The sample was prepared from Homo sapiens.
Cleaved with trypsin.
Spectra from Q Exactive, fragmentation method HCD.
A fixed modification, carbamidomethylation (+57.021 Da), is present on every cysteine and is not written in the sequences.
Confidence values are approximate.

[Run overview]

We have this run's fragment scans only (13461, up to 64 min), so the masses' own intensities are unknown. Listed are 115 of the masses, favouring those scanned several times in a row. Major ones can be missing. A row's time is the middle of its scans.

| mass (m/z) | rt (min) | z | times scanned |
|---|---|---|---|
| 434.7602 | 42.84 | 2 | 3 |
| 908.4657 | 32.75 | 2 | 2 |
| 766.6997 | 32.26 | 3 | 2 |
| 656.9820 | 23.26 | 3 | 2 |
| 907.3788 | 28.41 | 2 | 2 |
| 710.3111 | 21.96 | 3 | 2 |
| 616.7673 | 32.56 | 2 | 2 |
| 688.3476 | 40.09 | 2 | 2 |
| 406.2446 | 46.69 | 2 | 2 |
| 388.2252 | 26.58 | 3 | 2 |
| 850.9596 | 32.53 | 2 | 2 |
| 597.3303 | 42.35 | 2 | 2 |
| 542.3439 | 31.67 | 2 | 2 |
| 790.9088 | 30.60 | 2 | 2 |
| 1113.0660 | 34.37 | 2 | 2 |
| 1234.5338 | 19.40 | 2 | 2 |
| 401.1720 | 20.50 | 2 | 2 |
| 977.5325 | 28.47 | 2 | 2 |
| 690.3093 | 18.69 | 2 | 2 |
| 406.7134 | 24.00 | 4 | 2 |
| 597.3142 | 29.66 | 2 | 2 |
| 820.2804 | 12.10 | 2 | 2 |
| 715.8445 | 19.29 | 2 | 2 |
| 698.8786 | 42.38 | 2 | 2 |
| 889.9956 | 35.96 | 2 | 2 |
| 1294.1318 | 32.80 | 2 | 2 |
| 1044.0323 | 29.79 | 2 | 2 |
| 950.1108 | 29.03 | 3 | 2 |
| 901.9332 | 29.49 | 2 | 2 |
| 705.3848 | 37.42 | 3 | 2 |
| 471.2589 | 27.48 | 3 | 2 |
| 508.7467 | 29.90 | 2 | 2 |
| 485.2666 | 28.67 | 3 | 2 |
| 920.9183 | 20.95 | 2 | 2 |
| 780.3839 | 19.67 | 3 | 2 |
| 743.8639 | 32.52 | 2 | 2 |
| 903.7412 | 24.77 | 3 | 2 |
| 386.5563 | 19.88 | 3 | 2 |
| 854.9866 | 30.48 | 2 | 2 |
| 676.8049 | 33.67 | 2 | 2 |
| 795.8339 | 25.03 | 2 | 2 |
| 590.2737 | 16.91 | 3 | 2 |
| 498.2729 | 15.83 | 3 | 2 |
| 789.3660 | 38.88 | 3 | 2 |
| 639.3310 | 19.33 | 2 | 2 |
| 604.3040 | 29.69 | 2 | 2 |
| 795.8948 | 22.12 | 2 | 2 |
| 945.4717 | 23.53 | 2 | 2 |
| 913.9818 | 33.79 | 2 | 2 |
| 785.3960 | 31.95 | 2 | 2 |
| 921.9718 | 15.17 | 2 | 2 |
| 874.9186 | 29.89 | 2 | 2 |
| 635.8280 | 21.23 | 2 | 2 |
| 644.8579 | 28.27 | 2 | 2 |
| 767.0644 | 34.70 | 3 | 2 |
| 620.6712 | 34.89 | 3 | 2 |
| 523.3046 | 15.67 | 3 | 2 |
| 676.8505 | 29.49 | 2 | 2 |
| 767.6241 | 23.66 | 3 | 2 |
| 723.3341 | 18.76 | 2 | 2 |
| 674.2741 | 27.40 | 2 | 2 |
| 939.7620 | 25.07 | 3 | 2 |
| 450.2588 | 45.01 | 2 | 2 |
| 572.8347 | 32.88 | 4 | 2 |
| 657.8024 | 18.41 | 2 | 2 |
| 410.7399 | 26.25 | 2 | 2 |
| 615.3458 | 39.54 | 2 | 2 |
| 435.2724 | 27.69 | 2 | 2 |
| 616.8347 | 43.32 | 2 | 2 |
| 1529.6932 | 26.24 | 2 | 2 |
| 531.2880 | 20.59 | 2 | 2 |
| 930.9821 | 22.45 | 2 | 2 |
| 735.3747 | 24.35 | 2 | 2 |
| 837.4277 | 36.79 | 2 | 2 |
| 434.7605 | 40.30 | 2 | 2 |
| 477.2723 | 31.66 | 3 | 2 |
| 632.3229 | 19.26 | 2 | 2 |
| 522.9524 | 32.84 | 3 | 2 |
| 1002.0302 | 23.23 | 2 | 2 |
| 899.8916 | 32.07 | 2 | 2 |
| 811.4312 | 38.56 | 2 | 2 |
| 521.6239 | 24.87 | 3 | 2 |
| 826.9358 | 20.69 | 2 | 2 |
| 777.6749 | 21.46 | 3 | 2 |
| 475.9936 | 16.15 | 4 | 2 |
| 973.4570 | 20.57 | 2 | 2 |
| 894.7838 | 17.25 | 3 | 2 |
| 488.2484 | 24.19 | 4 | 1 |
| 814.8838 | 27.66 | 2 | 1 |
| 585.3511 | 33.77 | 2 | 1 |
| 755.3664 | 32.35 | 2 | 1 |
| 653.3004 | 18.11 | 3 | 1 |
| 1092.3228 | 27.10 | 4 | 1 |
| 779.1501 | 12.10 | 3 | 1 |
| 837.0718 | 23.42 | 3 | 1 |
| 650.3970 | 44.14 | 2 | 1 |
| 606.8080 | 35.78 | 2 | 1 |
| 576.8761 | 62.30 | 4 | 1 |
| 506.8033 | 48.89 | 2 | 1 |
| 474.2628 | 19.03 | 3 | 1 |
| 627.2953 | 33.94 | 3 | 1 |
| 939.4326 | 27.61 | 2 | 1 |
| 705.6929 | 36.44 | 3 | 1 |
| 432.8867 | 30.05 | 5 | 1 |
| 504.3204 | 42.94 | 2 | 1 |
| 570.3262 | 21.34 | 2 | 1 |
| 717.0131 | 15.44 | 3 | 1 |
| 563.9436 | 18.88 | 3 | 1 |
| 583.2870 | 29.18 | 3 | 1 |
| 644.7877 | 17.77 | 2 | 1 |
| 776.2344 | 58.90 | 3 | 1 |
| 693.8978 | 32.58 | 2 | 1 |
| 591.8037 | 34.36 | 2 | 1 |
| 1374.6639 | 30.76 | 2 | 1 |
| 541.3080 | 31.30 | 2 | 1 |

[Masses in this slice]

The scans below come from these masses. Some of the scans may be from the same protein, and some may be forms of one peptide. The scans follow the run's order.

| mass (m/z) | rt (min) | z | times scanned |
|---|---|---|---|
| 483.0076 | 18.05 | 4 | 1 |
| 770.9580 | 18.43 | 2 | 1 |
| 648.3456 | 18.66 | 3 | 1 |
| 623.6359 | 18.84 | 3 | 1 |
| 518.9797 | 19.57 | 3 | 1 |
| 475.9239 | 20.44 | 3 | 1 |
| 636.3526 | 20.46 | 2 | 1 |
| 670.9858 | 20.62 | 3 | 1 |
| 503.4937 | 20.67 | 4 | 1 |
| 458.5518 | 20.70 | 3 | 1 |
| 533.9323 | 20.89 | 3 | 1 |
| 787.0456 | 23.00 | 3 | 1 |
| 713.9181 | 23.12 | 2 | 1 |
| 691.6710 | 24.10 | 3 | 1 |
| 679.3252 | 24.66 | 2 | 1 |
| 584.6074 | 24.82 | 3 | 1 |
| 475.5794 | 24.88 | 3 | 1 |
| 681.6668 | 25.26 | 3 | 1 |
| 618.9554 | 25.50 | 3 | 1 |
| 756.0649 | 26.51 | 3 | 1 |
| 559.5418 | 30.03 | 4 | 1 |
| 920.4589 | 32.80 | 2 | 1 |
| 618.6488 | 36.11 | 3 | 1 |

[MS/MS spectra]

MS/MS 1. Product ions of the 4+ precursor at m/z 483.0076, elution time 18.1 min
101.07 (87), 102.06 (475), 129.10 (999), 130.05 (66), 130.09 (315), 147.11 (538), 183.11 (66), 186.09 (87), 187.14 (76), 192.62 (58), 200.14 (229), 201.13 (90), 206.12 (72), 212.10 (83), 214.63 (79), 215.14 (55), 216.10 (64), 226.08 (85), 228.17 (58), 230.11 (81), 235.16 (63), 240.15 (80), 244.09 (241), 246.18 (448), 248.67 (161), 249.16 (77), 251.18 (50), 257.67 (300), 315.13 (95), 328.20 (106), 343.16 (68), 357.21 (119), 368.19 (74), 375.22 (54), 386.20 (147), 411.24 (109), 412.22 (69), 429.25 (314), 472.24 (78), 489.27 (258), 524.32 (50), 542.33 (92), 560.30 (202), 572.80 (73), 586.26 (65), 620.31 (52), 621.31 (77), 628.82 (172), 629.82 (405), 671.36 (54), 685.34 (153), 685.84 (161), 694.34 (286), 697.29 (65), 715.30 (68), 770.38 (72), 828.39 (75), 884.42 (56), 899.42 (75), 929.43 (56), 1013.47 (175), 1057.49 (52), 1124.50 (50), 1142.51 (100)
First choice: AKQTLENERGELANEVK [0.99]
Protein: Myosin-9 (MYH9, P35579)
Fragment annotation:
| m/z | ion |
|---|---|
| 147.11 | y1 |
| 246.18 | y2 |
| 375.22 | y3 |
| 489.27 | y4 |
| 560.30 | y5 |
| 572.80 | y10++ |
| 629.82 | y11++ |
| 694.34 | y12++ |
| 200.14 | b2 |
| 328.20 | b3 |
| 429.25 | b4 |
| 542.33 | b5 |
| 628.82 | b11++ |
| 129.10 | y1-H2O |
| 130.09 | y1-NH3 |
| 228.17 | y2-H2O |
| 357.21 | y3-H2O |
| 472.24 | y4-NH3 |
| 621.31 | y11-NH3++ |
| 685.34 | y12-H2O++ |
| 685.84 | y12-NH3++ |
| 183.11 | b2-NH3 |
| 411.24 | b4-H2O |
| 412.22 | b4-NH3 |
| 206.12 | b4-H2O++ |
| 524.32 | b5-H2O |
| 186.09 | int AN |
| 187.14 | int TL-CO |
| 212.10 | int QT-H2O |
| 215.14 | int TL |
| 216.10 | int EN-CO |
| 226.08 | int EN-H2O |
| 230.11 | int QT |
| 244.09 | int EN |
| 315.13 | int ANE |
| 343.16 | int NEV |
| 101.07 | imm. Q |
| 102.06 | imm. E |

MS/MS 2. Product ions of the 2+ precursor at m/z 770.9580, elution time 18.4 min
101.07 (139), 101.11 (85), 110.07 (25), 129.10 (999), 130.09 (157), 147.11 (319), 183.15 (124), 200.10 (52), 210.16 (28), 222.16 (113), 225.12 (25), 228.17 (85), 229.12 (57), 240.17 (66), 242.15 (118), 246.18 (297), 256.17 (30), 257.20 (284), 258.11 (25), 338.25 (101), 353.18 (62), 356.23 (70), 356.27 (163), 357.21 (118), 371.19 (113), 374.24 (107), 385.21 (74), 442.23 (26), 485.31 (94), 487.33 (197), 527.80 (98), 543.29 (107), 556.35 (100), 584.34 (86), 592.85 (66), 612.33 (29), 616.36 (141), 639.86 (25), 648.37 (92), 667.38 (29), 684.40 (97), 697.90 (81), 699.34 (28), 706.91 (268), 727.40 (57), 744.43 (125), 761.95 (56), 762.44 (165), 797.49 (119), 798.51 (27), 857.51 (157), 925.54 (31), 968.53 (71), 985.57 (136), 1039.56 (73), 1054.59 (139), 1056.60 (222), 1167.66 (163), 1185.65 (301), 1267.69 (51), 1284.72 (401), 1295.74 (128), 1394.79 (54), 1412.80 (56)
First choice: KKVEAQLQELQVK [0.99]
Protein: Myosin-9 (MYH9, P35579)
Fragment annotation:
| m/z | ion |
|---|---|
| 147.11 | y1 |
| 246.18 | y2 |
| 374.24 | y3 |
| 487.33 | y4 |
| 616.36 | y5 |
| 744.43 | y6 |
| 857.51 | y7 |
| 985.57 | y8 |
| 1056.60 | y9 |
| 1185.65 | y10 |
| 1284.72 | y11 |
| 1412.80 | y12 |
| 706.91 | y12++ |
| 257.20 | b2 |
| 356.27 | b3 |
| 485.31 | b4 |
| 556.35 | b5 |
| 684.40 | b6 |
| 797.49 | b7 |
| 925.54 | b8 |
| 1054.59 | b9 |
| 527.80 | b9++ |
| 1167.66 | b10 |
| 584.34 | b10++ |
| 1295.74 | b11 |
| 648.37 | b11++ |
| 1394.79 | b12 |
| 697.90 | b12++ |
| 129.10 | y1-H2O |
| 130.09 | y1-NH3 |
| 228.17 | y2-H2O |
| 356.23 | y3-H2O |
| 357.21 | y3-NH3 |
| 727.40 | y6-NH3 |
| 968.53 | y8-NH3 |
| 1039.56 | y9-NH3 |
| 1267.69 | y11-NH3 |
| 240.17 | b2-NH3 |
| 338.25 | b3-H2O |
| 667.38 | b6-NH3 |
| 639.86 | b11-NH3++ |
| 101.11 | a1 |
| 761.95 | parent-H2O++ |
| 762.44 | parent-NH3++ |
| 200.10 | int AQ |
| 229.12 | int VE |
| 242.15 | int QL |
| 258.11 | int QE |
| 353.18 | int LQE-H2O |
| 371.19 | int LQE |
| 442.23 | int EAQL |
| 101.07 | imm. Q |

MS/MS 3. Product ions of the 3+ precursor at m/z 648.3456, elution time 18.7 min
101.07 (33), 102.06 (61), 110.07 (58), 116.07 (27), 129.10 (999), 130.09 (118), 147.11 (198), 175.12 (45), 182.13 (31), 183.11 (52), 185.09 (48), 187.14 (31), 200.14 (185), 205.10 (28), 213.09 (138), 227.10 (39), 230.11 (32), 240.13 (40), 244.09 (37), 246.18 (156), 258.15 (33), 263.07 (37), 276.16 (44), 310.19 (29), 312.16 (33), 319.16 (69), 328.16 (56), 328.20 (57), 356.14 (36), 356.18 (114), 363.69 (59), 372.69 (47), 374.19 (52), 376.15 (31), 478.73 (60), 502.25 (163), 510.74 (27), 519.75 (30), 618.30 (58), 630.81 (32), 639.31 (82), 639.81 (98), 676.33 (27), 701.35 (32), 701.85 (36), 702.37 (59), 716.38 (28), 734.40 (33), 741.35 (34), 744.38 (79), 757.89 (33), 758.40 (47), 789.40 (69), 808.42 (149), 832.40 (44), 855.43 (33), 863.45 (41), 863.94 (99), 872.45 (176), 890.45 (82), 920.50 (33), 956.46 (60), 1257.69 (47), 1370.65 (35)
First choice: AKQTLENE[+14.0157]RGELANEVK [0.10] or AKQTLE[+14.0157]NERGELANEVK [0.10] or AKQTLENERGE[+14.0157]LANEVK [0.10] or AKQTLENERGELANE[+14.0157]VK [0.10]
Protein: Myosin-9 (MYH9, P35579), if the peptide is right
Fragment annotation, taking the likeliest candidate:
| m/z | ion |
|---|---|
| 147.11 | y1 |
| 246.18 | y2 |
| 701.35 | y12++ |
| 757.89 | y13++ |
| 808.42 | y14++ |
| 872.45 | y15++ |
| 200.14 | b2 |
| 129.10 | y1-H2O |
| 130.09 | y1-NH3 |
| 863.45 | y15-H2O++ |
| 863.94 | y15-NH3++ |
| 182.13 | b2-H2O |
| 183.11 | b2-NH3 |
| 310.19 | b3-H2O |
| 890.45 | b16-NH3++ |
| 101.07 | imm. Q |
| 102.06 | imm. E |
| 701.85 | y12++ 13C |
| 758.40 | y13++ 13C |

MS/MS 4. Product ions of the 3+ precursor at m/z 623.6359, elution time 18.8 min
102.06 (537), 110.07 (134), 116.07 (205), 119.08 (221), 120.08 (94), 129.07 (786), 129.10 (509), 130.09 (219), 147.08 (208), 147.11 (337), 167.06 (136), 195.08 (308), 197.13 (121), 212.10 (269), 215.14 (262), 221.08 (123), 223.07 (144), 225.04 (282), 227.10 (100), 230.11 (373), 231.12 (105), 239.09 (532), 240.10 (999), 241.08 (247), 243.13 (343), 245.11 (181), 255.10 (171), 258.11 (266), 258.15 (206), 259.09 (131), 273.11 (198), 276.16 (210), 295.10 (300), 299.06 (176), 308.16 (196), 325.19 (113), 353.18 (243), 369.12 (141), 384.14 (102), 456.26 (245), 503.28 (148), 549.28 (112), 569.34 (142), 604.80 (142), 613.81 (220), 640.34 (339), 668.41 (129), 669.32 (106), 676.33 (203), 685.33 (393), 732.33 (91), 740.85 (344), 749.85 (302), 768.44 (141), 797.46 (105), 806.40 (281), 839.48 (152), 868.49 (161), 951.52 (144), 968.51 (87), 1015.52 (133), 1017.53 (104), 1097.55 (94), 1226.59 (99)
First choice: EQLEE[+14.0157]EEEAKHNLEK [0.85]
Protein: Myosin-9 (MYH9, P35579)
Fragment annotation:
| m/z | ion |
|---|---|
| 147.11 | y1 |
| 276.16 | y2 |
| 503.28 | y4 |
| 640.34 | y5 |
| 768.44 | y6 |
| 839.48 | y7 |
| 968.51 | y8 |
| 549.28 | y9++ |
| 1226.59 | y10 |
| 613.81 | y10++ |
| 685.33 | y11++ |
| 749.85 | y12++ |
| 806.40 | y13++ |
| 258.11 | b2 |
| 129.10 | y1-H2O |
| 130.09 | y1-NH3 |
| 258.15 | y2-H2O |
| 604.80 | y10-H2O++ |
| 676.33 | y11-H2O++ |
| 740.85 | y12-H2O++ |
| 240.10 | b2-H2O |
| 241.08 | b2-NH3 |
| 353.18 | b3-H2O |
| 102.06 | a1 |
| 230.11 | a2 |
| 215.14 | int LE-CO |
| 243.13 | int LE |
| 245.11 | int EE[+14.0157]-CO |
| 255.10 | int EE[+14.0157]-H2O |
| 259.09 | int EE |
| 273.11 | int EE[+14.0157] |
| 110.07 | imm. H |

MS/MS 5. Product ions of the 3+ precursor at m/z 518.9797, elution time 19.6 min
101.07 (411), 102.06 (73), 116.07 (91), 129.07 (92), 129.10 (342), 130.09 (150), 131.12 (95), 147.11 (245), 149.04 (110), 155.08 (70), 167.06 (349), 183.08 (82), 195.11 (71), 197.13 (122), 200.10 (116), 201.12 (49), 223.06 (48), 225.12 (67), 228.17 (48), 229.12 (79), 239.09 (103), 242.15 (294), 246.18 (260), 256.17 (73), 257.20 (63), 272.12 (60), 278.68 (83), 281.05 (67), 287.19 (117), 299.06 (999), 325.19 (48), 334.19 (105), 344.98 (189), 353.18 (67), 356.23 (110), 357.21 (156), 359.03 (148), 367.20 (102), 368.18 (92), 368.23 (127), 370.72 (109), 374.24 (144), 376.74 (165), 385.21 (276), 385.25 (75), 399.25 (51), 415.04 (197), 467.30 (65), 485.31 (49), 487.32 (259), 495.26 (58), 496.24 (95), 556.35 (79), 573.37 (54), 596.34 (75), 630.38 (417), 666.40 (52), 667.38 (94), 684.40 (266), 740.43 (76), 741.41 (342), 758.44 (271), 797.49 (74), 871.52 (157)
Relative to scan 2, this peptide measures about 14.02 Da heavier. Recurring here: scan 2's b4, b5, b6, b7, y1, y2, y3 and y4. Moved by the same mass: scan 2's y5 to 630.38, y6 to 758.44, y7 to 871.52.
First choice: KKVEAQLQE[+14.0157]LQVK [0.90]
Protein: Myosin-9 (MYH9, P35579)
Fragment annotation:
| m/z | ion |
|---|---|
| 147.11 | y1 |
| 246.18 | y2 |
| 374.24 | y3 |
| 487.32 | y4 |
| 630.38 | y5 |
| 758.44 | y6 |
| 871.52 | y7 |
| 257.20 | b2 |
| 129.10 | b2++ |
| 485.31 | b4 |
| 556.35 | b5 |
| 278.68 | b5++ |
| 684.40 | b6 |
| 797.49 | b7 |
| 399.25 | b7++ |
| 130.09 | y1-NH3 |
| 228.17 | y2-H2O |
| 356.23 | y3-H2O |
| 357.21 | y3-NH3 |
| 740.43 | y6-H2O |
| 741.41 | y6-NH3 |
| 370.72 | y6-H2O++ |
| 666.40 | b6-H2O |
| 667.38 | b6-NH3 |
| 334.19 | b6-NH3++ |
| 200.10 | int AQ |
| 201.12 | int VE-CO |
| 229.12 | int VE |
| 242.15 | int QL |
| 272.12 | int QE[+14.0157] |
| 367.20 | int LQE[+14.0157]-H2O |
| 385.21 | int LQE[+14.0157] |
| 101.07 | imm. Q |
| 102.06 | imm. E |

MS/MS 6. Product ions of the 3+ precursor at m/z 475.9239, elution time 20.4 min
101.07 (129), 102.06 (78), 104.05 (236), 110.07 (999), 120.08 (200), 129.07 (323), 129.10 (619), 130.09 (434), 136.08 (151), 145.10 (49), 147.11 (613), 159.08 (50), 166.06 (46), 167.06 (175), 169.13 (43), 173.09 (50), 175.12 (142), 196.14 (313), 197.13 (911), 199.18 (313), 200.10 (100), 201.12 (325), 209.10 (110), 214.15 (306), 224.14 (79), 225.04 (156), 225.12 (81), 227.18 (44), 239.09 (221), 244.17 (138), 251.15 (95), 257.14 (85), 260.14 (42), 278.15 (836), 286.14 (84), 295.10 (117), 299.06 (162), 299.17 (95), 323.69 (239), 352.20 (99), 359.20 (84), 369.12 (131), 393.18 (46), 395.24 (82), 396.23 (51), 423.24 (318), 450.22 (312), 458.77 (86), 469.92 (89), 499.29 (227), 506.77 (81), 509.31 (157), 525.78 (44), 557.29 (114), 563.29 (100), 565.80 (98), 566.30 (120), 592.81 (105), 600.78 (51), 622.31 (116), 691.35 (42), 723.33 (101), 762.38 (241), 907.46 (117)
First choice: QIATLHAQVADMK [0.99]
Protein: Myosin-9 (MYH9, P35579)
Fragment annotation:
| m/z | ion |
|---|---|
| 147.11 | y1 |
| 278.15 | y2 |
| 393.18 | y3 |
| 563.29 | y5 |
| 691.35 | y6 |
| 762.38 | y7 |
| 450.22 | y8++ |
| 506.77 | y9++ |
| 557.29 | y10++ |
| 592.81 | y11++ |
| 129.10 | y1-H2O |
| 130.09 | y1-NH3 |
| 260.14 | y2-H2O |
| 224.14 | b2-H2O |
| 225.12 | b2-NH3 |
| 396.23 | b4-H2O |
| 509.31 | b5-H2O |
| 323.69 | b6-H2O++ |
| 359.20 | b7-H2O++ |
| 423.24 | b8-H2O++ |
| 565.80 | b11-H2O++ |
| 101.07 | a1 |
| 214.15 | a2 |
| 469.92 | parent-H2O+++ |
| 145.10 | int AT-CO |
| 173.09 | int AT |
| 200.10 | int AQ |
| 209.10 | int HA |
| 251.15 | int LH |
| 286.14 | int VAD |
| 299.17 | int AQV |
| 352.20 | int TLH |
| 104.05 | imm. M |
| 110.07 | imm. H |
| 566.30 | b11-H2O++ 13C |

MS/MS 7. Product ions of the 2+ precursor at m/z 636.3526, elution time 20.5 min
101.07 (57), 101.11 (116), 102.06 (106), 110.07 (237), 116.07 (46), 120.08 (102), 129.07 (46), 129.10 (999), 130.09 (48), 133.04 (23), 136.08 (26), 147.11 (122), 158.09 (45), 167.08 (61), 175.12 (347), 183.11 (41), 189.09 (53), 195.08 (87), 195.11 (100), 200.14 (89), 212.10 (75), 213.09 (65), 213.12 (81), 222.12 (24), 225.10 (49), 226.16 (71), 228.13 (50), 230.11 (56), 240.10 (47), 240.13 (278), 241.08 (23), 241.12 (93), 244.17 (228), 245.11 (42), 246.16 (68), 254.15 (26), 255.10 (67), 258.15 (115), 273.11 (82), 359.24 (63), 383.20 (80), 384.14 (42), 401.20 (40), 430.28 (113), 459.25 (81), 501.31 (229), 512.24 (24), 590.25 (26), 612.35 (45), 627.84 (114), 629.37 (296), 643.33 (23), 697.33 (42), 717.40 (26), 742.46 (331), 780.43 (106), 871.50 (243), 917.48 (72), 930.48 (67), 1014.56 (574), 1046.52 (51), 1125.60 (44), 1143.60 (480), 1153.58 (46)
First choice: KEE[+14.0157]ELQAALAR [0.90]
Protein: Myosin-9 (MYH9, P35579) (or a close relative)
Fragment annotation:
| m/z | ion |
|---|---|
| 175.12 | y1 |
| 246.16 | y2 |
| 359.24 | y3 |
| 430.28 | y4 |
| 501.31 | y5 |
| 629.37 | y6 |
| 742.46 | y7 |
| 871.50 | y8 |
| 1014.56 | y9 |
| 1143.60 | y10 |
| 258.15 | b2 |
| 401.20 | b3 |
| 643.33 | b5 |
| 158.09 | y1-NH3 |
| 612.35 | y6-NH3 |
| 1125.60 | y10-H2O |
| 240.13 | b2-H2O |
| 241.12 | b2-NH3 |
| 383.20 | b3-H2O |
| 512.24 | b4-H2O |
| 101.11 | a1 |
| 627.84 | parent-NH3++ |
| 245.11 | int EE[+14.0157]-CO |
| 255.10 | int EE[+14.0157]-H2O |
| 273.11 | int EE[+14.0157] |
| 101.07 | imm. Q |
| 102.06 | imm. E |

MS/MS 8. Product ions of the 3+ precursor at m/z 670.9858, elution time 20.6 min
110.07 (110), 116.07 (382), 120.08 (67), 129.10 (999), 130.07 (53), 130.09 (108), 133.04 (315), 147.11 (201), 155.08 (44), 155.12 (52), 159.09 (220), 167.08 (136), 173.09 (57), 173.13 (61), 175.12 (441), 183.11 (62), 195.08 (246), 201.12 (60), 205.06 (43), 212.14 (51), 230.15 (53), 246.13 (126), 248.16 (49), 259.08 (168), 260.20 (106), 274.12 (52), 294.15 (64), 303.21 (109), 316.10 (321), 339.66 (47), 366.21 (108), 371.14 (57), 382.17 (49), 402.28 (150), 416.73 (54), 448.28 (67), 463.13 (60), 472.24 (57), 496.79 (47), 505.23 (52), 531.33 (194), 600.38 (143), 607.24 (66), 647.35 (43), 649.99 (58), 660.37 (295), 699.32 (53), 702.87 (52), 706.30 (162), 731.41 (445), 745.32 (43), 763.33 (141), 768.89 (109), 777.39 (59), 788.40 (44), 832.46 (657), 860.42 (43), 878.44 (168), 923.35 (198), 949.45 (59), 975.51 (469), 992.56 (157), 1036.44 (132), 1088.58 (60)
First choice: KM[+15.9949]EDSVGCLE[+14.0157]TAEEVKR [0.90]
Protein: Myosin-9 (MYH9, P35579)
Fragment annotation:
| m/z | ion |
|---|---|
| 175.12 | y1 |
| 303.21 | y2 |
| 402.28 | y3 |
| 531.33 | y4 |
| 660.37 | y5 |
| 731.41 | y6 |
| 366.21 | y6++ |
| 832.46 | y7 |
| 416.73 | y7++ |
| 975.51 | y8 |
| 1088.58 | y9 |
| 702.87 | y12++ |
| 607.24 | b5 |
| 706.30 | b6 |
| 763.33 | b7 |
| 382.17 | b7++ |
| 923.35 | b8 |
| 1036.44 | b9 |
| 212.14 | b2-CH4SO |
| 745.32 | b7-H2O |
| 155.08 | int TA-H2O |
| 173.09 | int TA |
| 246.13 | int CL-CO |
| 274.12 | int CL |
| 133.04 | imm. C(cam) |

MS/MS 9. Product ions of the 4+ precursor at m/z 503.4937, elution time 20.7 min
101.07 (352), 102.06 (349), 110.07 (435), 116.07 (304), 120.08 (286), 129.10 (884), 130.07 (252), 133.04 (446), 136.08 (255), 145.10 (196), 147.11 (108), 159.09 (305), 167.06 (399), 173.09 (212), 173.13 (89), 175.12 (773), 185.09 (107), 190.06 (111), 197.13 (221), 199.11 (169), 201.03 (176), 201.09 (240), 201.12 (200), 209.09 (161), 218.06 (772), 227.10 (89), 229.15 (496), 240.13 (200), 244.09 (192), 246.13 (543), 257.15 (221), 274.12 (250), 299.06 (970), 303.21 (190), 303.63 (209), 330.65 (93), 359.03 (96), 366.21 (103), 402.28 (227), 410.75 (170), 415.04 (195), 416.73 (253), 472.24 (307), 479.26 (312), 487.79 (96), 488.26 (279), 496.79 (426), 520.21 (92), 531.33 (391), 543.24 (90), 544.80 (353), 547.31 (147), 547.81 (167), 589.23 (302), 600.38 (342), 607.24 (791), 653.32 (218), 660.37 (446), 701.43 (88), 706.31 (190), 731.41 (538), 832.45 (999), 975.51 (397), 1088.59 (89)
Same neutral mass as scan 8, at another charge and at about the same time. Shared peaks include scan 8's y4, y5, y6, y6++, y7, y7++, y8 and y9.
First choice: KM[+15.9949]EDSVGCLE[+14.0157]TAEEVKR [0.90]
Protein: Myosin-9 (MYH9, P35579)
Fragment annotation:
| m/z | ion |
|---|---|
| 175.12 | y1 |
| 303.21 | y2 |
| 402.28 | y3 |
| 531.33 | y4 |
| 660.37 | y5 |
| 731.41 | y6 |
| 366.21 | y6++ |
| 832.45 | y7 |
| 416.73 | y7++ |
| 975.51 | y8 |
| 488.26 | y8++ |
| 1088.59 | y9 |
| 544.80 | y9++ |
| 653.32 | y11++ |
| 520.21 | b4 |
| 607.24 | b5 |
| 706.31 | b6 |
| 479.26 | y8-H2O++ |
| 543.24 | b5-CH4SO |
| 589.23 | b5-H2O |
| 102.06 | imm. E |
| 133.04 | imm. C(cam) |

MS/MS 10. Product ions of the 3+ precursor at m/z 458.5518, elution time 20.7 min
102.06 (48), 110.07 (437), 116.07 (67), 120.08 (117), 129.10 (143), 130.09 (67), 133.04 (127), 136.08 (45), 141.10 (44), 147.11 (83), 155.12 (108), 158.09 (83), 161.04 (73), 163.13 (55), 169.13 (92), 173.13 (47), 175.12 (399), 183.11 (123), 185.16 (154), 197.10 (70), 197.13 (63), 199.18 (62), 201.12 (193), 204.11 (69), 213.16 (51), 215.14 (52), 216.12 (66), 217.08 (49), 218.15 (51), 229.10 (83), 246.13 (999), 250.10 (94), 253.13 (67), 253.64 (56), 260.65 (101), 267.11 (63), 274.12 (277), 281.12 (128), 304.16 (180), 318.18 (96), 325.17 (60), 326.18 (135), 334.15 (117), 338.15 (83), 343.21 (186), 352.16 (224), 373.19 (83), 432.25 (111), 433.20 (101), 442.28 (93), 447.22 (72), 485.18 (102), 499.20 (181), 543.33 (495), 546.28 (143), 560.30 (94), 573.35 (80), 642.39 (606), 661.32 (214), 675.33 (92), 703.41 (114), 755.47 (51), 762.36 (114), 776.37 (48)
First choice: HE[+14.0157]AM[+15.9949]ITDLEER [0.90]
Protein: Myosin-9 (MYH9, P35579)
Fragment annotation:
| m/z | ion |
|---|---|
| 175.12 | y1 |
| 304.16 | y2 |
| 433.20 | y3 |
| 546.28 | y4 |
| 661.32 | y5 |
| 762.36 | y6 |
| 281.12 | b2 |
| 352.16 | b3 |
| 499.20 | b4 |
| 250.10 | b4++ |
| 158.09 | y1-NH3 |
| 334.15 | b3-H2O |
| 253.13 | a2 |
| 102.06 | imm. E |
| 110.07 | imm. H |

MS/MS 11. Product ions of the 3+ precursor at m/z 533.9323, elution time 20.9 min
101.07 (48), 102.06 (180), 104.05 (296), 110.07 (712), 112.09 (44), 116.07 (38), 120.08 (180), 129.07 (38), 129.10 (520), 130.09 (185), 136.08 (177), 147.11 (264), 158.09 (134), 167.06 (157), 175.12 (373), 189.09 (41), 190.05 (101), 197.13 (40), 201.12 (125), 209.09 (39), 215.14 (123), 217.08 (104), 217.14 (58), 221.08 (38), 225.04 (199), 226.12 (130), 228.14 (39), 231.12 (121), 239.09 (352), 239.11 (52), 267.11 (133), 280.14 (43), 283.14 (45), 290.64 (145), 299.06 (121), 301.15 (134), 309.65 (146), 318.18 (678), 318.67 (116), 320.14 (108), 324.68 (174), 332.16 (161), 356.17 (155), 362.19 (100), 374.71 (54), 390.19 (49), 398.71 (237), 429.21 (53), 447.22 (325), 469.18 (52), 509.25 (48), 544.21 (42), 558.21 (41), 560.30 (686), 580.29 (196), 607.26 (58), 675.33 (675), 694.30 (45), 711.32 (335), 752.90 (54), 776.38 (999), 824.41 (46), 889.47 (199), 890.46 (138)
First choice: NKHEAMITDLEE[+14.0157]R [0.85]
Protein: Myosin-9 (MYH9, P35579)
Fragment annotation:
| m/z | ion |
|---|---|
| 175.12 | y1 |
| 318.18 | y2 |
| 447.22 | y3 |
| 560.30 | y4 |
| 675.33 | y5 |
| 776.38 | y6 |
| 889.47 | y7 |
| 509.25 | b4 |
| 580.29 | b5 |
| 290.64 | b5++ |
| 711.32 | b6 |
| 356.17 | b6++ |
| 824.41 | b7 |
| 158.09 | y1-NH3 |
| 301.15 | y2-NH3 |
| 429.21 | y3-H2O |
| 226.12 | b2-NH3 |
| 362.19 | b3-H2O |
| 694.30 | b6-NH3 |
| 189.09 | int TD-CO |
| 197.13 | int IT-H2O |
| 215.14 | int IT |
| 217.08 | int TD |
| 239.11 | int HE-CO |
| 267.11 | int HE |
| 102.06 | imm. E |
| 104.05 | imm. M |
| 110.07 | imm. H |
| 112.09 | imm. R-NH3 |

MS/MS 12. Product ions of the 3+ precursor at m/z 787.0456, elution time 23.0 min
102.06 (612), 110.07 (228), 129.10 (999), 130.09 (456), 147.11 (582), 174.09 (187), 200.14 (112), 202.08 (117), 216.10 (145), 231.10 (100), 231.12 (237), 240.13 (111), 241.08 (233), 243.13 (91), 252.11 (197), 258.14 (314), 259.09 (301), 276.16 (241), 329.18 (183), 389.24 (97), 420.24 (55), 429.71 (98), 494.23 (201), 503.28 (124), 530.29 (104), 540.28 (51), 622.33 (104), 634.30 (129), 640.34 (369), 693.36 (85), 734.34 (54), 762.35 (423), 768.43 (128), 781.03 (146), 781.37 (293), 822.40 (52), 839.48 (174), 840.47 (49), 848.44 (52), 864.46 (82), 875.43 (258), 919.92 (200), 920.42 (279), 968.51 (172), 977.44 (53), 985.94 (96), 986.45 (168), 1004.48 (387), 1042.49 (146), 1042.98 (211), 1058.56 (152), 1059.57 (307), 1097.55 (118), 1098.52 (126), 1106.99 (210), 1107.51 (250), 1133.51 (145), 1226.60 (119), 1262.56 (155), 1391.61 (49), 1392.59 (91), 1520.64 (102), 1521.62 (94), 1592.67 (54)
Relative to scan 4, the neutral mass is about 490.23 Da heavier. The peaks in common include that scan's y1, y2, y4, y5, y6, y7, y8 and y10.
First choice: NSFREQLEEEEEAKHNLEK [0.99]
Protein: Myosin-9 (MYH9, P35579)
Fragment annotation:
| m/z | ion |
|---|---|
| 147.11 | y1 |
| 276.16 | y2 |
| 389.24 | y3 |
| 503.28 | y4 |
| 640.34 | y5 |
| 768.43 | y6 |
| 839.48 | y7 |
| 420.24 | y7++ |
| 968.51 | y8 |
| 1097.55 | y9 |
| 1226.60 | y10 |
| 202.08 | b2 |
| 634.30 | b5 |
| 762.35 | b6 |
| 875.43 | b7 |
| 1004.48 | b8 |
| 1133.51 | b9 |
| 1262.56 | b10 |
| 1391.61 | b11 |
| 1520.64 | b12 |
| 985.94 | b16++ |
| 1042.49 | b17++ |
| 1106.99 | b18++ |
| 129.10 | y1-H2O |
| 130.09 | y1-NH3 |
| 258.14 | y2-H2O |
| 622.33 | y5-H2O |
| 540.28 | y9-H2O++ |
| 429.71 | b7-NH3++ |
| 494.23 | b8-NH3++ |
| 919.92 | b15-H2O++ |
| 920.42 | b15-NH3++ |
| 977.44 | b16-NH3++ |
| 174.09 | a2 |
| 781.03 | parent-H2O+++ |
| 781.37 | parent-NH3+++ |
| 200.14 | int AK |
| 231.10 | int EE-CO |
| 241.08 | int EE-H2O |
| 243.13 | int LE |
| 252.11 | int HN |
| 259.09 | int EE |
| 329.18 | int EAK |
| 102.06 | imm. E |
| 110.07 | imm. H |
| 1042.98 | b17++ 13C |

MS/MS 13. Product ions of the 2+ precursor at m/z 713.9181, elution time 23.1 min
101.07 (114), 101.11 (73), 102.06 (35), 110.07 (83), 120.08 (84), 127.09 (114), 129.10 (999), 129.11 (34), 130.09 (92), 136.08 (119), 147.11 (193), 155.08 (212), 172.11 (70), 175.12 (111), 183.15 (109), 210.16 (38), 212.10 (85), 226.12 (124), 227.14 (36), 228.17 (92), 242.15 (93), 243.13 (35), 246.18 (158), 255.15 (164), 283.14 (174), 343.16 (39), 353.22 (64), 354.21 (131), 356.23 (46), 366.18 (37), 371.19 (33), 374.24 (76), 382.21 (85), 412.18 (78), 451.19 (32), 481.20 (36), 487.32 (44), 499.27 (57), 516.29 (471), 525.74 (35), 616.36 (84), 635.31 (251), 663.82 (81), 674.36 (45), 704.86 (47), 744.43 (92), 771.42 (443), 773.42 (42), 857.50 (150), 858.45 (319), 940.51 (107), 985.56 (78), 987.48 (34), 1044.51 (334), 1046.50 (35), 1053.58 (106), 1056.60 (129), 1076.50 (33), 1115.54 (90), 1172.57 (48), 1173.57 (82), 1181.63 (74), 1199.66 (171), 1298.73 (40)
Against scan 5, the neutral mass is about 128.10 Da lighter. Recurring here: that scan's y1, y2, y3 and y4.
First choice: KVE[+14.0157]AQLQELQVK [0.90]
Protein: Myosin-9 (MYH9, P35579)
Fragment annotation:
| m/z | ion |
|---|---|
| 147.11 | y1 |
| 246.18 | y2 |
| 374.24 | y3 |
| 487.32 | y4 |
| 616.36 | y5 |
| 744.43 | y6 |
| 857.50 | y7 |
| 985.56 | y8 |
| 1056.60 | y9 |
| 1199.66 | y10 |
| 1298.73 | y11 |
| 228.17 | b2 |
| 940.51 | b8 |
| 1053.58 | b9 |
| 1181.63 | b10 |
| 129.10 | y1-H2O |
| 130.09 | y1-NH3 |
| 356.23 | y3-H2O |
| 210.16 | b2-H2O |
| 353.22 | b3-H2O |
| 101.11 | a1 |
| 343.16 | int E[+14.0157]AQ |
| 371.19 | int LQE |
| 101.07 | imm. Q |
| 102.06 | imm. E |

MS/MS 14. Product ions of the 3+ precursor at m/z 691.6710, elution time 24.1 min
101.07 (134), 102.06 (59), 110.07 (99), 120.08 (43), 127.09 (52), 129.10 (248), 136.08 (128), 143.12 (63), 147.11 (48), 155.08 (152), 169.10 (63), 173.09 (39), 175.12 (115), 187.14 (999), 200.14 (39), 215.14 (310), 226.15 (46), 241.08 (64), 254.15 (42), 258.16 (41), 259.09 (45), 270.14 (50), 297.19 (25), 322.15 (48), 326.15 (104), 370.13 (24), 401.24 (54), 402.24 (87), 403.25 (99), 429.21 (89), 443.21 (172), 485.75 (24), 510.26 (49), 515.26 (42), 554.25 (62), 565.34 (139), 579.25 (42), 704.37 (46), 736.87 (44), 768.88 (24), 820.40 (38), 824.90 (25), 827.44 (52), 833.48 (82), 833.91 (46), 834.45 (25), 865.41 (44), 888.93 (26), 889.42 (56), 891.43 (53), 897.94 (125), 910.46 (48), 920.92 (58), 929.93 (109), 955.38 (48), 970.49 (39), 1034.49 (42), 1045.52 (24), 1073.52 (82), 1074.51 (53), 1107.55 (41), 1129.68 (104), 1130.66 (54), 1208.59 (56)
First choice: TLEEEAKTHE[+14.0157]AQIQEM[+15.9949]R [0.80]
Protein: Myosin-9 (MYH9, P35579), if the peptide is right
Fragment annotation:
| m/z | ion |
|---|---|
| 175.12 | y1 |
| 322.15 | y2 |
| 579.25 | y4 |
| 820.40 | y6 |
| 891.43 | y7 |
| 1034.49 | y8 |
| 865.41 | y14++ |
| 929.93 | y15++ |
| 215.14 | b2 |
| 258.16 | y2-CH4SO |
| 515.26 | y4-CH4SO |
| 827.44 | y7-CH4SO |
| 970.49 | y8-CH4SO |
| 1107.55 | y9-CH4SO |
| 1208.59 | y10-CH4SO |
| 897.94 | y15-CH4SO++ |
| 920.92 | y15-H2O++ |
| 443.21 | b8-NH3++ |
| 187.14 | a2 |
| 510.26 | int KTHE[+14.0157] |
| 101.07 | imm. Q |
| 102.06 | imm. E |
| 110.07 | imm. H |

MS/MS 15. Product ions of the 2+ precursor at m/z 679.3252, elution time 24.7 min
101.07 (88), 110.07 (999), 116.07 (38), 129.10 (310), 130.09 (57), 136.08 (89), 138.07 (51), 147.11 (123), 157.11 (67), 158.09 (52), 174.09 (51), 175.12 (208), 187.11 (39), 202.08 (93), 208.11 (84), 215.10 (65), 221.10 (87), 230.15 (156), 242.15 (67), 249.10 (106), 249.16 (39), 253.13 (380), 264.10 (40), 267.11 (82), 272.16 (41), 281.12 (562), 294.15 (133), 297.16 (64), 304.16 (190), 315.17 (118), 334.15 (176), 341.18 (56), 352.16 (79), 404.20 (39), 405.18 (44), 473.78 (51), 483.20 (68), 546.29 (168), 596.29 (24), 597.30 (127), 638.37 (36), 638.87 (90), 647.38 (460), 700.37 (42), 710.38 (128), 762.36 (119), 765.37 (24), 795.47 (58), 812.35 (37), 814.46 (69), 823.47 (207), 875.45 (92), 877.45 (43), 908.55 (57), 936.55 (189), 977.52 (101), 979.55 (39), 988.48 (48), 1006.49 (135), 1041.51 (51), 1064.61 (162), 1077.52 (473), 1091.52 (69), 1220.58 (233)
Relative to scan 10, this peptide measures about 16.00 Da lighter. Recurring here: that scan's b2, b3, y1, y2, y4 and y6. Moved by the same mass: that scan's b4 to 483.20.
First choice: HE[+14.0157]AMITDLEER [0.90]
Protein: Myosin-9 (MYH9, P35579)
Fragment annotation:
| m/z | ion |
|---|---|
| 175.12 | y1 |
| 304.16 | y2 |
| 546.29 | y4 |
| 762.36 | y6 |
| 875.45 | y7 |
| 1006.49 | y8 |
| 1077.52 | y9 |
| 1220.58 | y10 |
| 281.12 | b2 |
| 352.16 | b3 |
| 483.20 | b4 |
| 596.29 | b5 |
| 812.35 | b7 |
| 157.11 | y1-H2O |
| 158.09 | y1-NH3 |
| 988.48 | y8-H2O |
| 334.15 | b3-H2O |
| 253.13 | a2 |
| 187.11 | int E[+14.0157]A-CO |
| 215.10 | int E[+14.0157]A |
| 110.07 | imm. H |

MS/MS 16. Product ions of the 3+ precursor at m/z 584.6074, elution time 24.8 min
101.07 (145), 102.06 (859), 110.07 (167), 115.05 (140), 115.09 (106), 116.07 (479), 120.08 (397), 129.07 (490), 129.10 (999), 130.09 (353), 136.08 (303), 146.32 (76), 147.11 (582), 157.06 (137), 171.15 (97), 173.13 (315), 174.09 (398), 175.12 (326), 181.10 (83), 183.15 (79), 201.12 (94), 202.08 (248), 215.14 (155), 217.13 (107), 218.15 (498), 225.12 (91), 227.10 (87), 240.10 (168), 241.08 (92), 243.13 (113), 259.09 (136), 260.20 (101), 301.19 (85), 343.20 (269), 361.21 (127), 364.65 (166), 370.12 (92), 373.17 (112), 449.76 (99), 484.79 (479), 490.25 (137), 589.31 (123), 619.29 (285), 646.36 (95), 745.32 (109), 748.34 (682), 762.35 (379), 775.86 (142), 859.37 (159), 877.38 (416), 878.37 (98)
Compared with scan 12, this peptide measures about 607.31 Da lighter. The peaks in common include that scan's b2, b6 and y1. Moved by the same mass: scan 12's y8 to 361.21 (y3 here), y10 to 619.29 (y5 here).
First choice: NSFREQLEEEEE[+14.0157]AK [0.90]
Protein: Myosin-9 (MYH9, P35579)
Fragment annotation:
| m/z | ion |
|---|---|
| 147.11 | y1 |
| 218.15 | y2 |
| 361.21 | y3 |
| 490.25 | y4 |
| 619.29 | y5 |
| 748.34 | y6 |
| 877.38 | y7 |
| 775.86 | y12++ |
| 202.08 | b2 |
| 762.35 | b6 |
| 129.10 | y1-H2O |
| 130.09 | y1-NH3 |
| 201.12 | y2-NH3 |
| 343.20 | y3-H2O |
| 859.37 | y7-H2O |
| 745.32 | b6-NH3 |
| 373.17 | b6-NH3++ |
| 174.09 | a2 |
| 215.14 | int LE-CO |
| 225.12 | int LE-H2O |
| 241.08 | int EE-H2O |
| 243.13 | int LE |
| 259.09 | int EE |
| 101.07 | imm. Q |
| 102.06 | imm. E |
| 120.08 | imm. F |

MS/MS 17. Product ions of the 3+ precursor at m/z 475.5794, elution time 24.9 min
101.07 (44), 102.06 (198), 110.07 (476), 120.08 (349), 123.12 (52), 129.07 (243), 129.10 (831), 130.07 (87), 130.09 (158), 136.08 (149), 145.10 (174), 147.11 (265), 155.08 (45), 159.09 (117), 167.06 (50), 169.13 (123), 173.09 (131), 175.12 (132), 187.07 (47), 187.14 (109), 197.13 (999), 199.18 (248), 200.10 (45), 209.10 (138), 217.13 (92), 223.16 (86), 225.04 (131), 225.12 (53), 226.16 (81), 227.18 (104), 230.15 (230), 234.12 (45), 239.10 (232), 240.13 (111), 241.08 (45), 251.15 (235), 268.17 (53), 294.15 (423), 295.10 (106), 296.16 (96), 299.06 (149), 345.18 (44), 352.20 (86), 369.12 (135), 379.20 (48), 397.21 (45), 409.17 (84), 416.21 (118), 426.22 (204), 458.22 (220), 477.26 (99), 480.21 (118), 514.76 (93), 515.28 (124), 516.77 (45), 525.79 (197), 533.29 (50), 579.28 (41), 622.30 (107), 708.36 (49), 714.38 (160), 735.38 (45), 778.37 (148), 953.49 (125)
First choice: [-17.0265]-QIATLHAQVADM[+15.9949]K [0.99]
Protein: Myosin-9 (MYH9, P35579)
Fragment annotation:
| m/z | ion |
|---|---|
| 147.11 | y1 |
| 294.15 | y2 |
| 409.17 | y3 |
| 480.21 | y4 |
| 579.28 | y5 |
| 778.37 | y7 |
| 458.22 | y8++ |
| 514.76 | y9++ |
| 225.12 | b2 |
| 296.16 | b3 |
| 397.21 | b4 |
| 129.10 | y1-H2O |
| 130.09 | y1-NH3 |
| 230.15 | y2-CH4SO |
| 345.18 | y3-CH4SO |
| 416.21 | y4-CH4SO |
| 714.38 | y7-CH4SO |
| 426.22 | y8-CH4SO++ |
| 379.20 | b4-H2O |
| 197.13 | a2 |
| 268.17 | a3 |
| 352.20 | int TLH |
| 101.07 | imm. Q |
| 110.07 | imm. H |

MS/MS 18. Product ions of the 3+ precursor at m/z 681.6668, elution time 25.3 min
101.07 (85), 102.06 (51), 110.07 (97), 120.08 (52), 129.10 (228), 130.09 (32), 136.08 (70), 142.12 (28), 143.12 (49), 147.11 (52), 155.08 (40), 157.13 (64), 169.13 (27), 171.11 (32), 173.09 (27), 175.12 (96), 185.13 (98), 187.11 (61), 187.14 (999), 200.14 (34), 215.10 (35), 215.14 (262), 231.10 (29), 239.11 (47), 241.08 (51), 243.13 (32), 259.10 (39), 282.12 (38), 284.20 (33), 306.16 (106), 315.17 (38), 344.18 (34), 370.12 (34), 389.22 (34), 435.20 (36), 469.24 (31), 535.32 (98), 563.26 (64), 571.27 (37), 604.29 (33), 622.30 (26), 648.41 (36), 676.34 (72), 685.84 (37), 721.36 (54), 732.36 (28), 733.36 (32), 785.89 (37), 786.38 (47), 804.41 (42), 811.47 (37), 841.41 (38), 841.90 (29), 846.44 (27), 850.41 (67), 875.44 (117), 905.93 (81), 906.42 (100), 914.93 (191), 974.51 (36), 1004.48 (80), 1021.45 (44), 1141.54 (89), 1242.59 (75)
First choice: TLEEEAKTHEAQIQEMR [0.99]
Protein: Myosin-9 (MYH9, P35579)
Fragment annotation:
| m/z | ion |
|---|---|
| 175.12 | y1 |
| 306.16 | y2 |
| 435.20 | y3 |
| 563.26 | y4 |
| 676.34 | y5 |
| 804.41 | y6 |
| 875.44 | y7 |
| 1004.48 | y8 |
| 1141.54 | y9 |
| 571.27 | y9++ |
| 1242.59 | y10 |
| 685.84 | y11++ |
| 721.36 | y12++ |
| 785.89 | y13++ |
| 850.41 | y14++ |
| 914.93 | y15++ |
| 215.14 | b2 |
| 344.18 | b3 |
| 841.41 | y14-H2O++ |
| 841.90 | y14-NH3++ |
| 905.93 | y15-H2O++ |
| 906.42 | y15-NH3++ |
| 732.36 | b13-NH3++ |
| 187.14 | a2 |
| 200.14 | int AK |
| 239.11 | int TH |
| 243.13 | int LE |
| 101.07 | imm. Q |
| 102.06 | imm. E |
| 110.07 | imm. H |
| 786.38 | y13++ 13C |

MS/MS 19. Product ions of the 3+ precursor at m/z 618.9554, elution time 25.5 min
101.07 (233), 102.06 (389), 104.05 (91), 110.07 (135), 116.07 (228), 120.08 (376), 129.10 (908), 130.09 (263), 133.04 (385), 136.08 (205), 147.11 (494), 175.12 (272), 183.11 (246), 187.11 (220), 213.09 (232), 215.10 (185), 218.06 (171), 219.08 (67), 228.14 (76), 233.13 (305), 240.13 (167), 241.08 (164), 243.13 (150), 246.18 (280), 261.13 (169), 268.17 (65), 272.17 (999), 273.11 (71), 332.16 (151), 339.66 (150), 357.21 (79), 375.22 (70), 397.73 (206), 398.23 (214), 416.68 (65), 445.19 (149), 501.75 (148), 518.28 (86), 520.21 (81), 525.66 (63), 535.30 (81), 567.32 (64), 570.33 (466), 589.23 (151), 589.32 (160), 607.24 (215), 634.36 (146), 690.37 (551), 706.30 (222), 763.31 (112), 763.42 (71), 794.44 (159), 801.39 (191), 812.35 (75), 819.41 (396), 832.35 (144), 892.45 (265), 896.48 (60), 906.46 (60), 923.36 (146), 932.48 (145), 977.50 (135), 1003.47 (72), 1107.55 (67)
Relative to scan 8, the neutral mass is about 156.09 Da lighter. The peaks in common include scan 8's b5, b6 and b8. Shifted by that mass: that scan's y8 to 819.41 (y7 here), y9 to 932.48 (y8 here).
First choice: KM[+15.9949]EDSVGCLETAE[+14.0157]EVK [0.90]
Protein: Myosin-9 (MYH9, P35579)
Fragment annotation:
| m/z | ion |
|---|---|
| 147.11 | y1 |
| 246.18 | y2 |
| 375.22 | y3 |
| 518.28 | y4 |
| 589.32 | y5 |
| 690.37 | y6 |
| 819.41 | y7 |
| 932.48 | y8 |
| 520.21 | b4 |
| 607.24 | b5 |
| 706.30 | b6 |
| 923.36 | b8 |
| 129.10 | y1-H2O |
| 130.09 | y1-NH3 |
| 357.21 | y3-H2O |
| 801.39 | y7-H2O |
| 589.23 | b5-H2O |
| 445.19 | int ETAE[+14.0157] |
| 102.06 | imm. E |
| 104.05 | imm. M |
| 133.04 | imm. C(cam) |

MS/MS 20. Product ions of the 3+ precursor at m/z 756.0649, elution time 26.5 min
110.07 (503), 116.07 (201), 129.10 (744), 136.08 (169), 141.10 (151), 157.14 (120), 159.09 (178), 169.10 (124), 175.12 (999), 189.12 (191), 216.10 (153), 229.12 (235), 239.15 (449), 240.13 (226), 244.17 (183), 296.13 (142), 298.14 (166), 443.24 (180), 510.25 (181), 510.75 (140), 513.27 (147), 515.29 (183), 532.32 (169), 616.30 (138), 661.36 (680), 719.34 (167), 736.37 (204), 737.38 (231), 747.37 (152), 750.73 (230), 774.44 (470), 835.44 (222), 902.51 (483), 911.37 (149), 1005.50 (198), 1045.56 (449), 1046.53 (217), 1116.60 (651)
First choice: QKHSQAVEELAE[+14.0157]QLEQTKR [0.40]
Protein: Myosin-9 (MYH9, P35579), if the peptide is right
Fragment annotation:
| m/z | ion |
|---|---|
| 175.12 | y1 |
| 532.32 | y4 |
| 661.36 | y5 |
| 774.44 | y6 |
| 902.51 | y7 |
| 1045.56 | y8 |
| 1116.60 | y9 |
| 1005.50 | y17++ |
| 1046.53 | b18++ |
| 515.29 | y4-NH3 |
| 443.24 | y7-NH3++ |
| 239.15 | b2-H2O |
| 240.13 | b2-NH3 |
| 510.25 | b9-H2O++ |
| 510.75 | b9-NH3++ |
| 216.10 | int SQ |
| 229.12 | int VE |
| 110.07 | imm. H |

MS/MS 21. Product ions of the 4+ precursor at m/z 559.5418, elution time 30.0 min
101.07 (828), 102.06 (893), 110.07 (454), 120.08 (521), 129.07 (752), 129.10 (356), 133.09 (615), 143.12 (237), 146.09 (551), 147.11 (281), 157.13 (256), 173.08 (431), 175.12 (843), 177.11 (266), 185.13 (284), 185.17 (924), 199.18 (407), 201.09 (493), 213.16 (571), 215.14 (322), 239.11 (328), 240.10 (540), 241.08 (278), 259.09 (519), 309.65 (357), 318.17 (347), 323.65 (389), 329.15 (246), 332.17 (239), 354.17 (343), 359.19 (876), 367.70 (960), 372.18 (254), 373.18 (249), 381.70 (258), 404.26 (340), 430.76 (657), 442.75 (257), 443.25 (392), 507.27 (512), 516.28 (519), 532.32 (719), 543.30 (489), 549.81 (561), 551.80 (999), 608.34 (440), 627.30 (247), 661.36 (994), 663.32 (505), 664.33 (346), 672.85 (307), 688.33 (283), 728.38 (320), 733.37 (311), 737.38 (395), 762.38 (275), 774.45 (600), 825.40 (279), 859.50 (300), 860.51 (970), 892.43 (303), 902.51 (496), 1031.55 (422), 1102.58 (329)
First choice: [-17.0265]-QKHSQAVEELAEQLEQTKR [0.99]
Protein: Myosin-9 (MYH9, P35579)
Fragment annotation:
| m/z | ion |
|---|---|
| 175.12 | y1 |
| 404.26 | y3 |
| 532.32 | y4 |
| 661.36 | y5 |
| 774.45 | y6 |
| 902.51 | y7 |
| 1031.55 | y8 |
| 516.28 | y8++ |
| 1102.58 | y9 |
| 551.80 | y9++ |
| 608.34 | y10++ |
| 672.85 | y11++ |
| 737.38 | y12++ |
| 663.32 | b6 |
| 332.17 | b6++ |
| 762.38 | b7 |
| 381.70 | b7++ |
| 442.75 | y7-H2O++ |
| 443.25 | y7-NH3++ |
| 507.27 | y8-H2O++ |
| 728.38 | y12-H2O++ |
| 359.19 | b3-H2O |
| 323.65 | b6-NH3++ |
| 373.18 | b7-NH3++ |
| 157.13 | int LA-CO |
| 185.13 | int LA |
| 201.09 | int AE |
| 241.08 | int EE-H2O |
| 259.09 | int EE |
| 329.15 | int AEQ |
| 354.17 | int EEL-H2O |
| 372.18 | int EEL |
| 101.07 | imm. Q |
| 102.06 | imm. E |
| 110.07 | imm. H |

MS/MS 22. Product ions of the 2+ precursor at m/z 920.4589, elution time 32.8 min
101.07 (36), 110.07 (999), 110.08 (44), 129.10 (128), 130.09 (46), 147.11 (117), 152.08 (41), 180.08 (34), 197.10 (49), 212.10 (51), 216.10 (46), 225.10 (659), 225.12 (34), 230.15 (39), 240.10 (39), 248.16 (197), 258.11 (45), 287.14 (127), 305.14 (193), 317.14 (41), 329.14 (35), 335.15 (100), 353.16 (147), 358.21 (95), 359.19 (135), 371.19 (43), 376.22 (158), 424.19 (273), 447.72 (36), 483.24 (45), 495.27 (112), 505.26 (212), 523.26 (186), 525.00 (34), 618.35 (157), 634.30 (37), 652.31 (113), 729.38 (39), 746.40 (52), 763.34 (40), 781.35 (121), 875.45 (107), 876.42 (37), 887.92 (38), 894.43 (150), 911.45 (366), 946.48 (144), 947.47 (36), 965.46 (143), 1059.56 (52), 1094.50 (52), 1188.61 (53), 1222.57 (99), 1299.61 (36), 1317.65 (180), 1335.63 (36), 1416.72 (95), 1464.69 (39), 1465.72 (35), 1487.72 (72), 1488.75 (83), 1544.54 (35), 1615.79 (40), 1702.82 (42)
First choice: HSQAVEELAEQLEQTK [0.99]
Protein: Myosin-9 (MYH9, P35579)
Fragment annotation:
| m/z | ion |
|---|---|
| 147.11 | y1 |
| 248.16 | y2 |
| 376.22 | y3 |
| 505.26 | y4 |
| 618.35 | y5 |
| 746.40 | y6 |
| 875.45 | y7 |
| 946.48 | y8 |
| 1059.56 | y9 |
| 1188.61 | y10 |
| 1317.65 | y11 |
| 1416.72 | y12 |
| 1615.79 | y14 |
| 1702.82 | y15 |
| 225.10 | b2 |
| 353.16 | b3 |
| 424.19 | b4 |
| 523.26 | b5 |
| 652.31 | b6 |
| 781.35 | b7 |
| 894.43 | b8 |
| 447.72 | b8++ |
| 965.46 | b9 |
| 483.24 | b9++ |
| 1094.50 | b10 |
| 1222.57 | b11 |
| 1464.69 | b13 |
| 129.10 | y1-H2O |
| 130.09 | y1-NH3 |
| 230.15 | y2-H2O |
| 358.21 | y3-H2O |
| 359.19 | y3-NH3 |
| 729.38 | y6-NH3 |
| 335.15 | b3-H2O |
| 634.30 | b6-H2O |
| 763.34 | b7-H2O |
| 876.42 | b8-H2O |
| 197.10 | a2 |
| 495.27 | a5 |
| 911.45 | parent-H2O++ |
| 216.10 | int SQ |
| 240.10 | int EQ-H2O |
| 258.11 | int EQ |
| 287.14 | int SQA |
| 329.14 | int AEQ |
| 371.19 | int EQL |
| 101.07 | imm. Q |
| 110.07 | imm. H |

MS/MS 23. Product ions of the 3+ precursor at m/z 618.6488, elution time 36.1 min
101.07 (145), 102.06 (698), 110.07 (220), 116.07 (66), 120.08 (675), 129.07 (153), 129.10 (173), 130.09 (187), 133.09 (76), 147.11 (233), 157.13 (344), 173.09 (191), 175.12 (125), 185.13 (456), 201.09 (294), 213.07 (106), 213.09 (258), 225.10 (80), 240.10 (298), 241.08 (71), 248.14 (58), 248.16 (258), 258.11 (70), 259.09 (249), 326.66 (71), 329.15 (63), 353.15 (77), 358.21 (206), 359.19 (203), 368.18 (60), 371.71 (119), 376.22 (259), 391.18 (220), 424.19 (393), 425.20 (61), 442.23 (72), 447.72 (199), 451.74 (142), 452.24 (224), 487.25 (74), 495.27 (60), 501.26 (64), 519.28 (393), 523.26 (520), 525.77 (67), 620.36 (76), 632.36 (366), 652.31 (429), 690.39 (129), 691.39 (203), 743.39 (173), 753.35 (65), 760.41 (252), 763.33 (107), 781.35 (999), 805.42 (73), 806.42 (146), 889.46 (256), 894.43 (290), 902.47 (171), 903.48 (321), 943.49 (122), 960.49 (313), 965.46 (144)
Relative to scan 22, the neutral mass is about 14.02 Da heavier. Recurring here: scan 22's b6, b7, b8, b8++, b9, y1, y2 and y3. Moved by the same mass: that scan's y4 to 519.28, y5 to 632.36, y6 to 760.41, y7 to 889.46, y8 to 960.49.
First choice: HSQAVEELAEQLE[+14.0157]QTK [0.90]
Protein: Myosin-9 (MYH9, P35579)
Fragment annotation:
| m/z | ion |
|---|---|
| 147.11 | y1 |
| 248.16 | y2 |
| 376.22 | y3 |
| 519.28 | y4 |
| 632.36 | y5 |
| 760.41 | y6 |
| 889.46 | y7 |
| 960.49 | y8 |
| 225.10 | b2 |
| 353.15 | b3 |
| 424.19 | b4 |
| 523.26 | b5 |
| 652.31 | b6 |
| 326.66 | b6++ |
| 781.35 | b7 |
| 391.18 | b7++ |
| 894.43 | b8 |
| 447.72 | b8++ |
| 965.46 | b9 |
| 129.10 | y1-H2O |
| 130.09 | y1-NH3 |
| 116.07 | y2-NH3++ |
| 358.21 | y3-H2O |
| 359.19 | y3-NH3 |
| 501.26 | y4-H2O |
| 743.39 | y6-NH3 |
| 371.71 | y6-H2O++ |
| 806.42 | y14-H2O++ |
| 763.33 | b7-H2O |
| 495.27 | a5 |
| 753.35 | a7 |
| 157.13 | int LA-CO |
| 173.09 | int AE-CO |
| 185.13 | int LA |
| 201.09 | int AE |
| 240.10 | int EQ-H2O |
| 241.08 | int EE-H2O |
| 258.11 | int EQ |
| 259.09 | int EE |
| 329.15 | int AEQ |
| 442.23 | int LAEQ |
| 101.07 | imm. Q |
| 102.06 | imm. E |
| 110.07 | imm. H |

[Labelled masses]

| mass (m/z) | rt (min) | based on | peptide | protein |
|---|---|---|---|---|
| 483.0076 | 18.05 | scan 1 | AKQTLENERGELANEVK | MYH9 |
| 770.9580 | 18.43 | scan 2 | KKVEAQLQELQVK | MYH9 |
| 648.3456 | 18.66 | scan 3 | AKQTLENE[+14.0157]RGELANEVK (only a guess) | MYH9, if the peptide is right |
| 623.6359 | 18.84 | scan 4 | EQLEE[+14.0157]EEEAKHNLEK | MYH9 |
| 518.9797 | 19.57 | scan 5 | KKVEAQLQE[+14.0157]LQVK | MYH9 |
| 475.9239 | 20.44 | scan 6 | QIATLHAQVADMK | MYH9 |
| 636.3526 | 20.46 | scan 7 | KEE[+14.0157]ELQAALAR | MYH9 (or a close relative) |
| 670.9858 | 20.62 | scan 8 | KM[+15.9949]EDSVGCLE[+14.0157]TAEEVKR | MYH9 |
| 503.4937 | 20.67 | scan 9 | KM[+15.9949]EDSVGCLE[+14.0157]TAEEVKR | MYH9 |
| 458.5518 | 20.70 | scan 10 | HE[+14.0157]AM[+15.9949]ITDLEER | MYH9 |
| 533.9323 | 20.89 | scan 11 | NKHEAMITDLEE[+14.0157]R | MYH9 |
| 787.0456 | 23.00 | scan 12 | NSFREQLEEEEEAKHNLEK | MYH9 |
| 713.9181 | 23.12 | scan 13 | KVE[+14.0157]AQLQELQVK | MYH9 |
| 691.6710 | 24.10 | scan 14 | TLEEEAKTHE[+14.0157]AQIQEM[+15.9949]R (uncertain) | MYH9, if the peptide is right |
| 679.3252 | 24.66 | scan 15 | HE[+14.0157]AMITDLEER | MYH9 |
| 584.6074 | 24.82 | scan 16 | NSFREQLEEEEE[+14.0157]AK | MYH9 |
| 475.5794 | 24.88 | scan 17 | [-17.0265]-QIATLHAQVADM[+15.9949]K | MYH9 |
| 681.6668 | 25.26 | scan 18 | TLEEEAKTHEAQIQEMR | MYH9 |
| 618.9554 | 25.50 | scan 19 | KM[+15.9949]EDSVGCLETAE[+14.0157]EVK | MYH9 |
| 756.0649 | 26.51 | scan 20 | QKHSQAVEELAE[+14.0157]QLEQTKR (only a guess) | MYH9, if the peptide is right |
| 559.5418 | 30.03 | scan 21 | [-17.0265]-QKHSQAVEELAEQLEQTKR | MYH9 |
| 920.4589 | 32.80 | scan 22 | HSQAVEELAEQLEQTK | MYH9 |
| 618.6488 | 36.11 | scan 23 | HSQAVEELAEQLE[+14.0157]QTK | MYH9 |

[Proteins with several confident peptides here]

- Scans 1, 2, 4, 5, 6, 7, 8, 9, 10, 11, 12, 13, 15, 16, 17, 18, 19, 21, 22 and 23: 15 peptides of Myosin-9 (MYH9, P35579). These scans cover residues 1023-1035, 1081-1091, 1175-1210, 1218-1234, 1248-1260, 1339-1370 and 1372-1388 of its 1960 residues. 1 of the peptides could also come from a close relative. Scans 3, 14 and 20 may belong here too.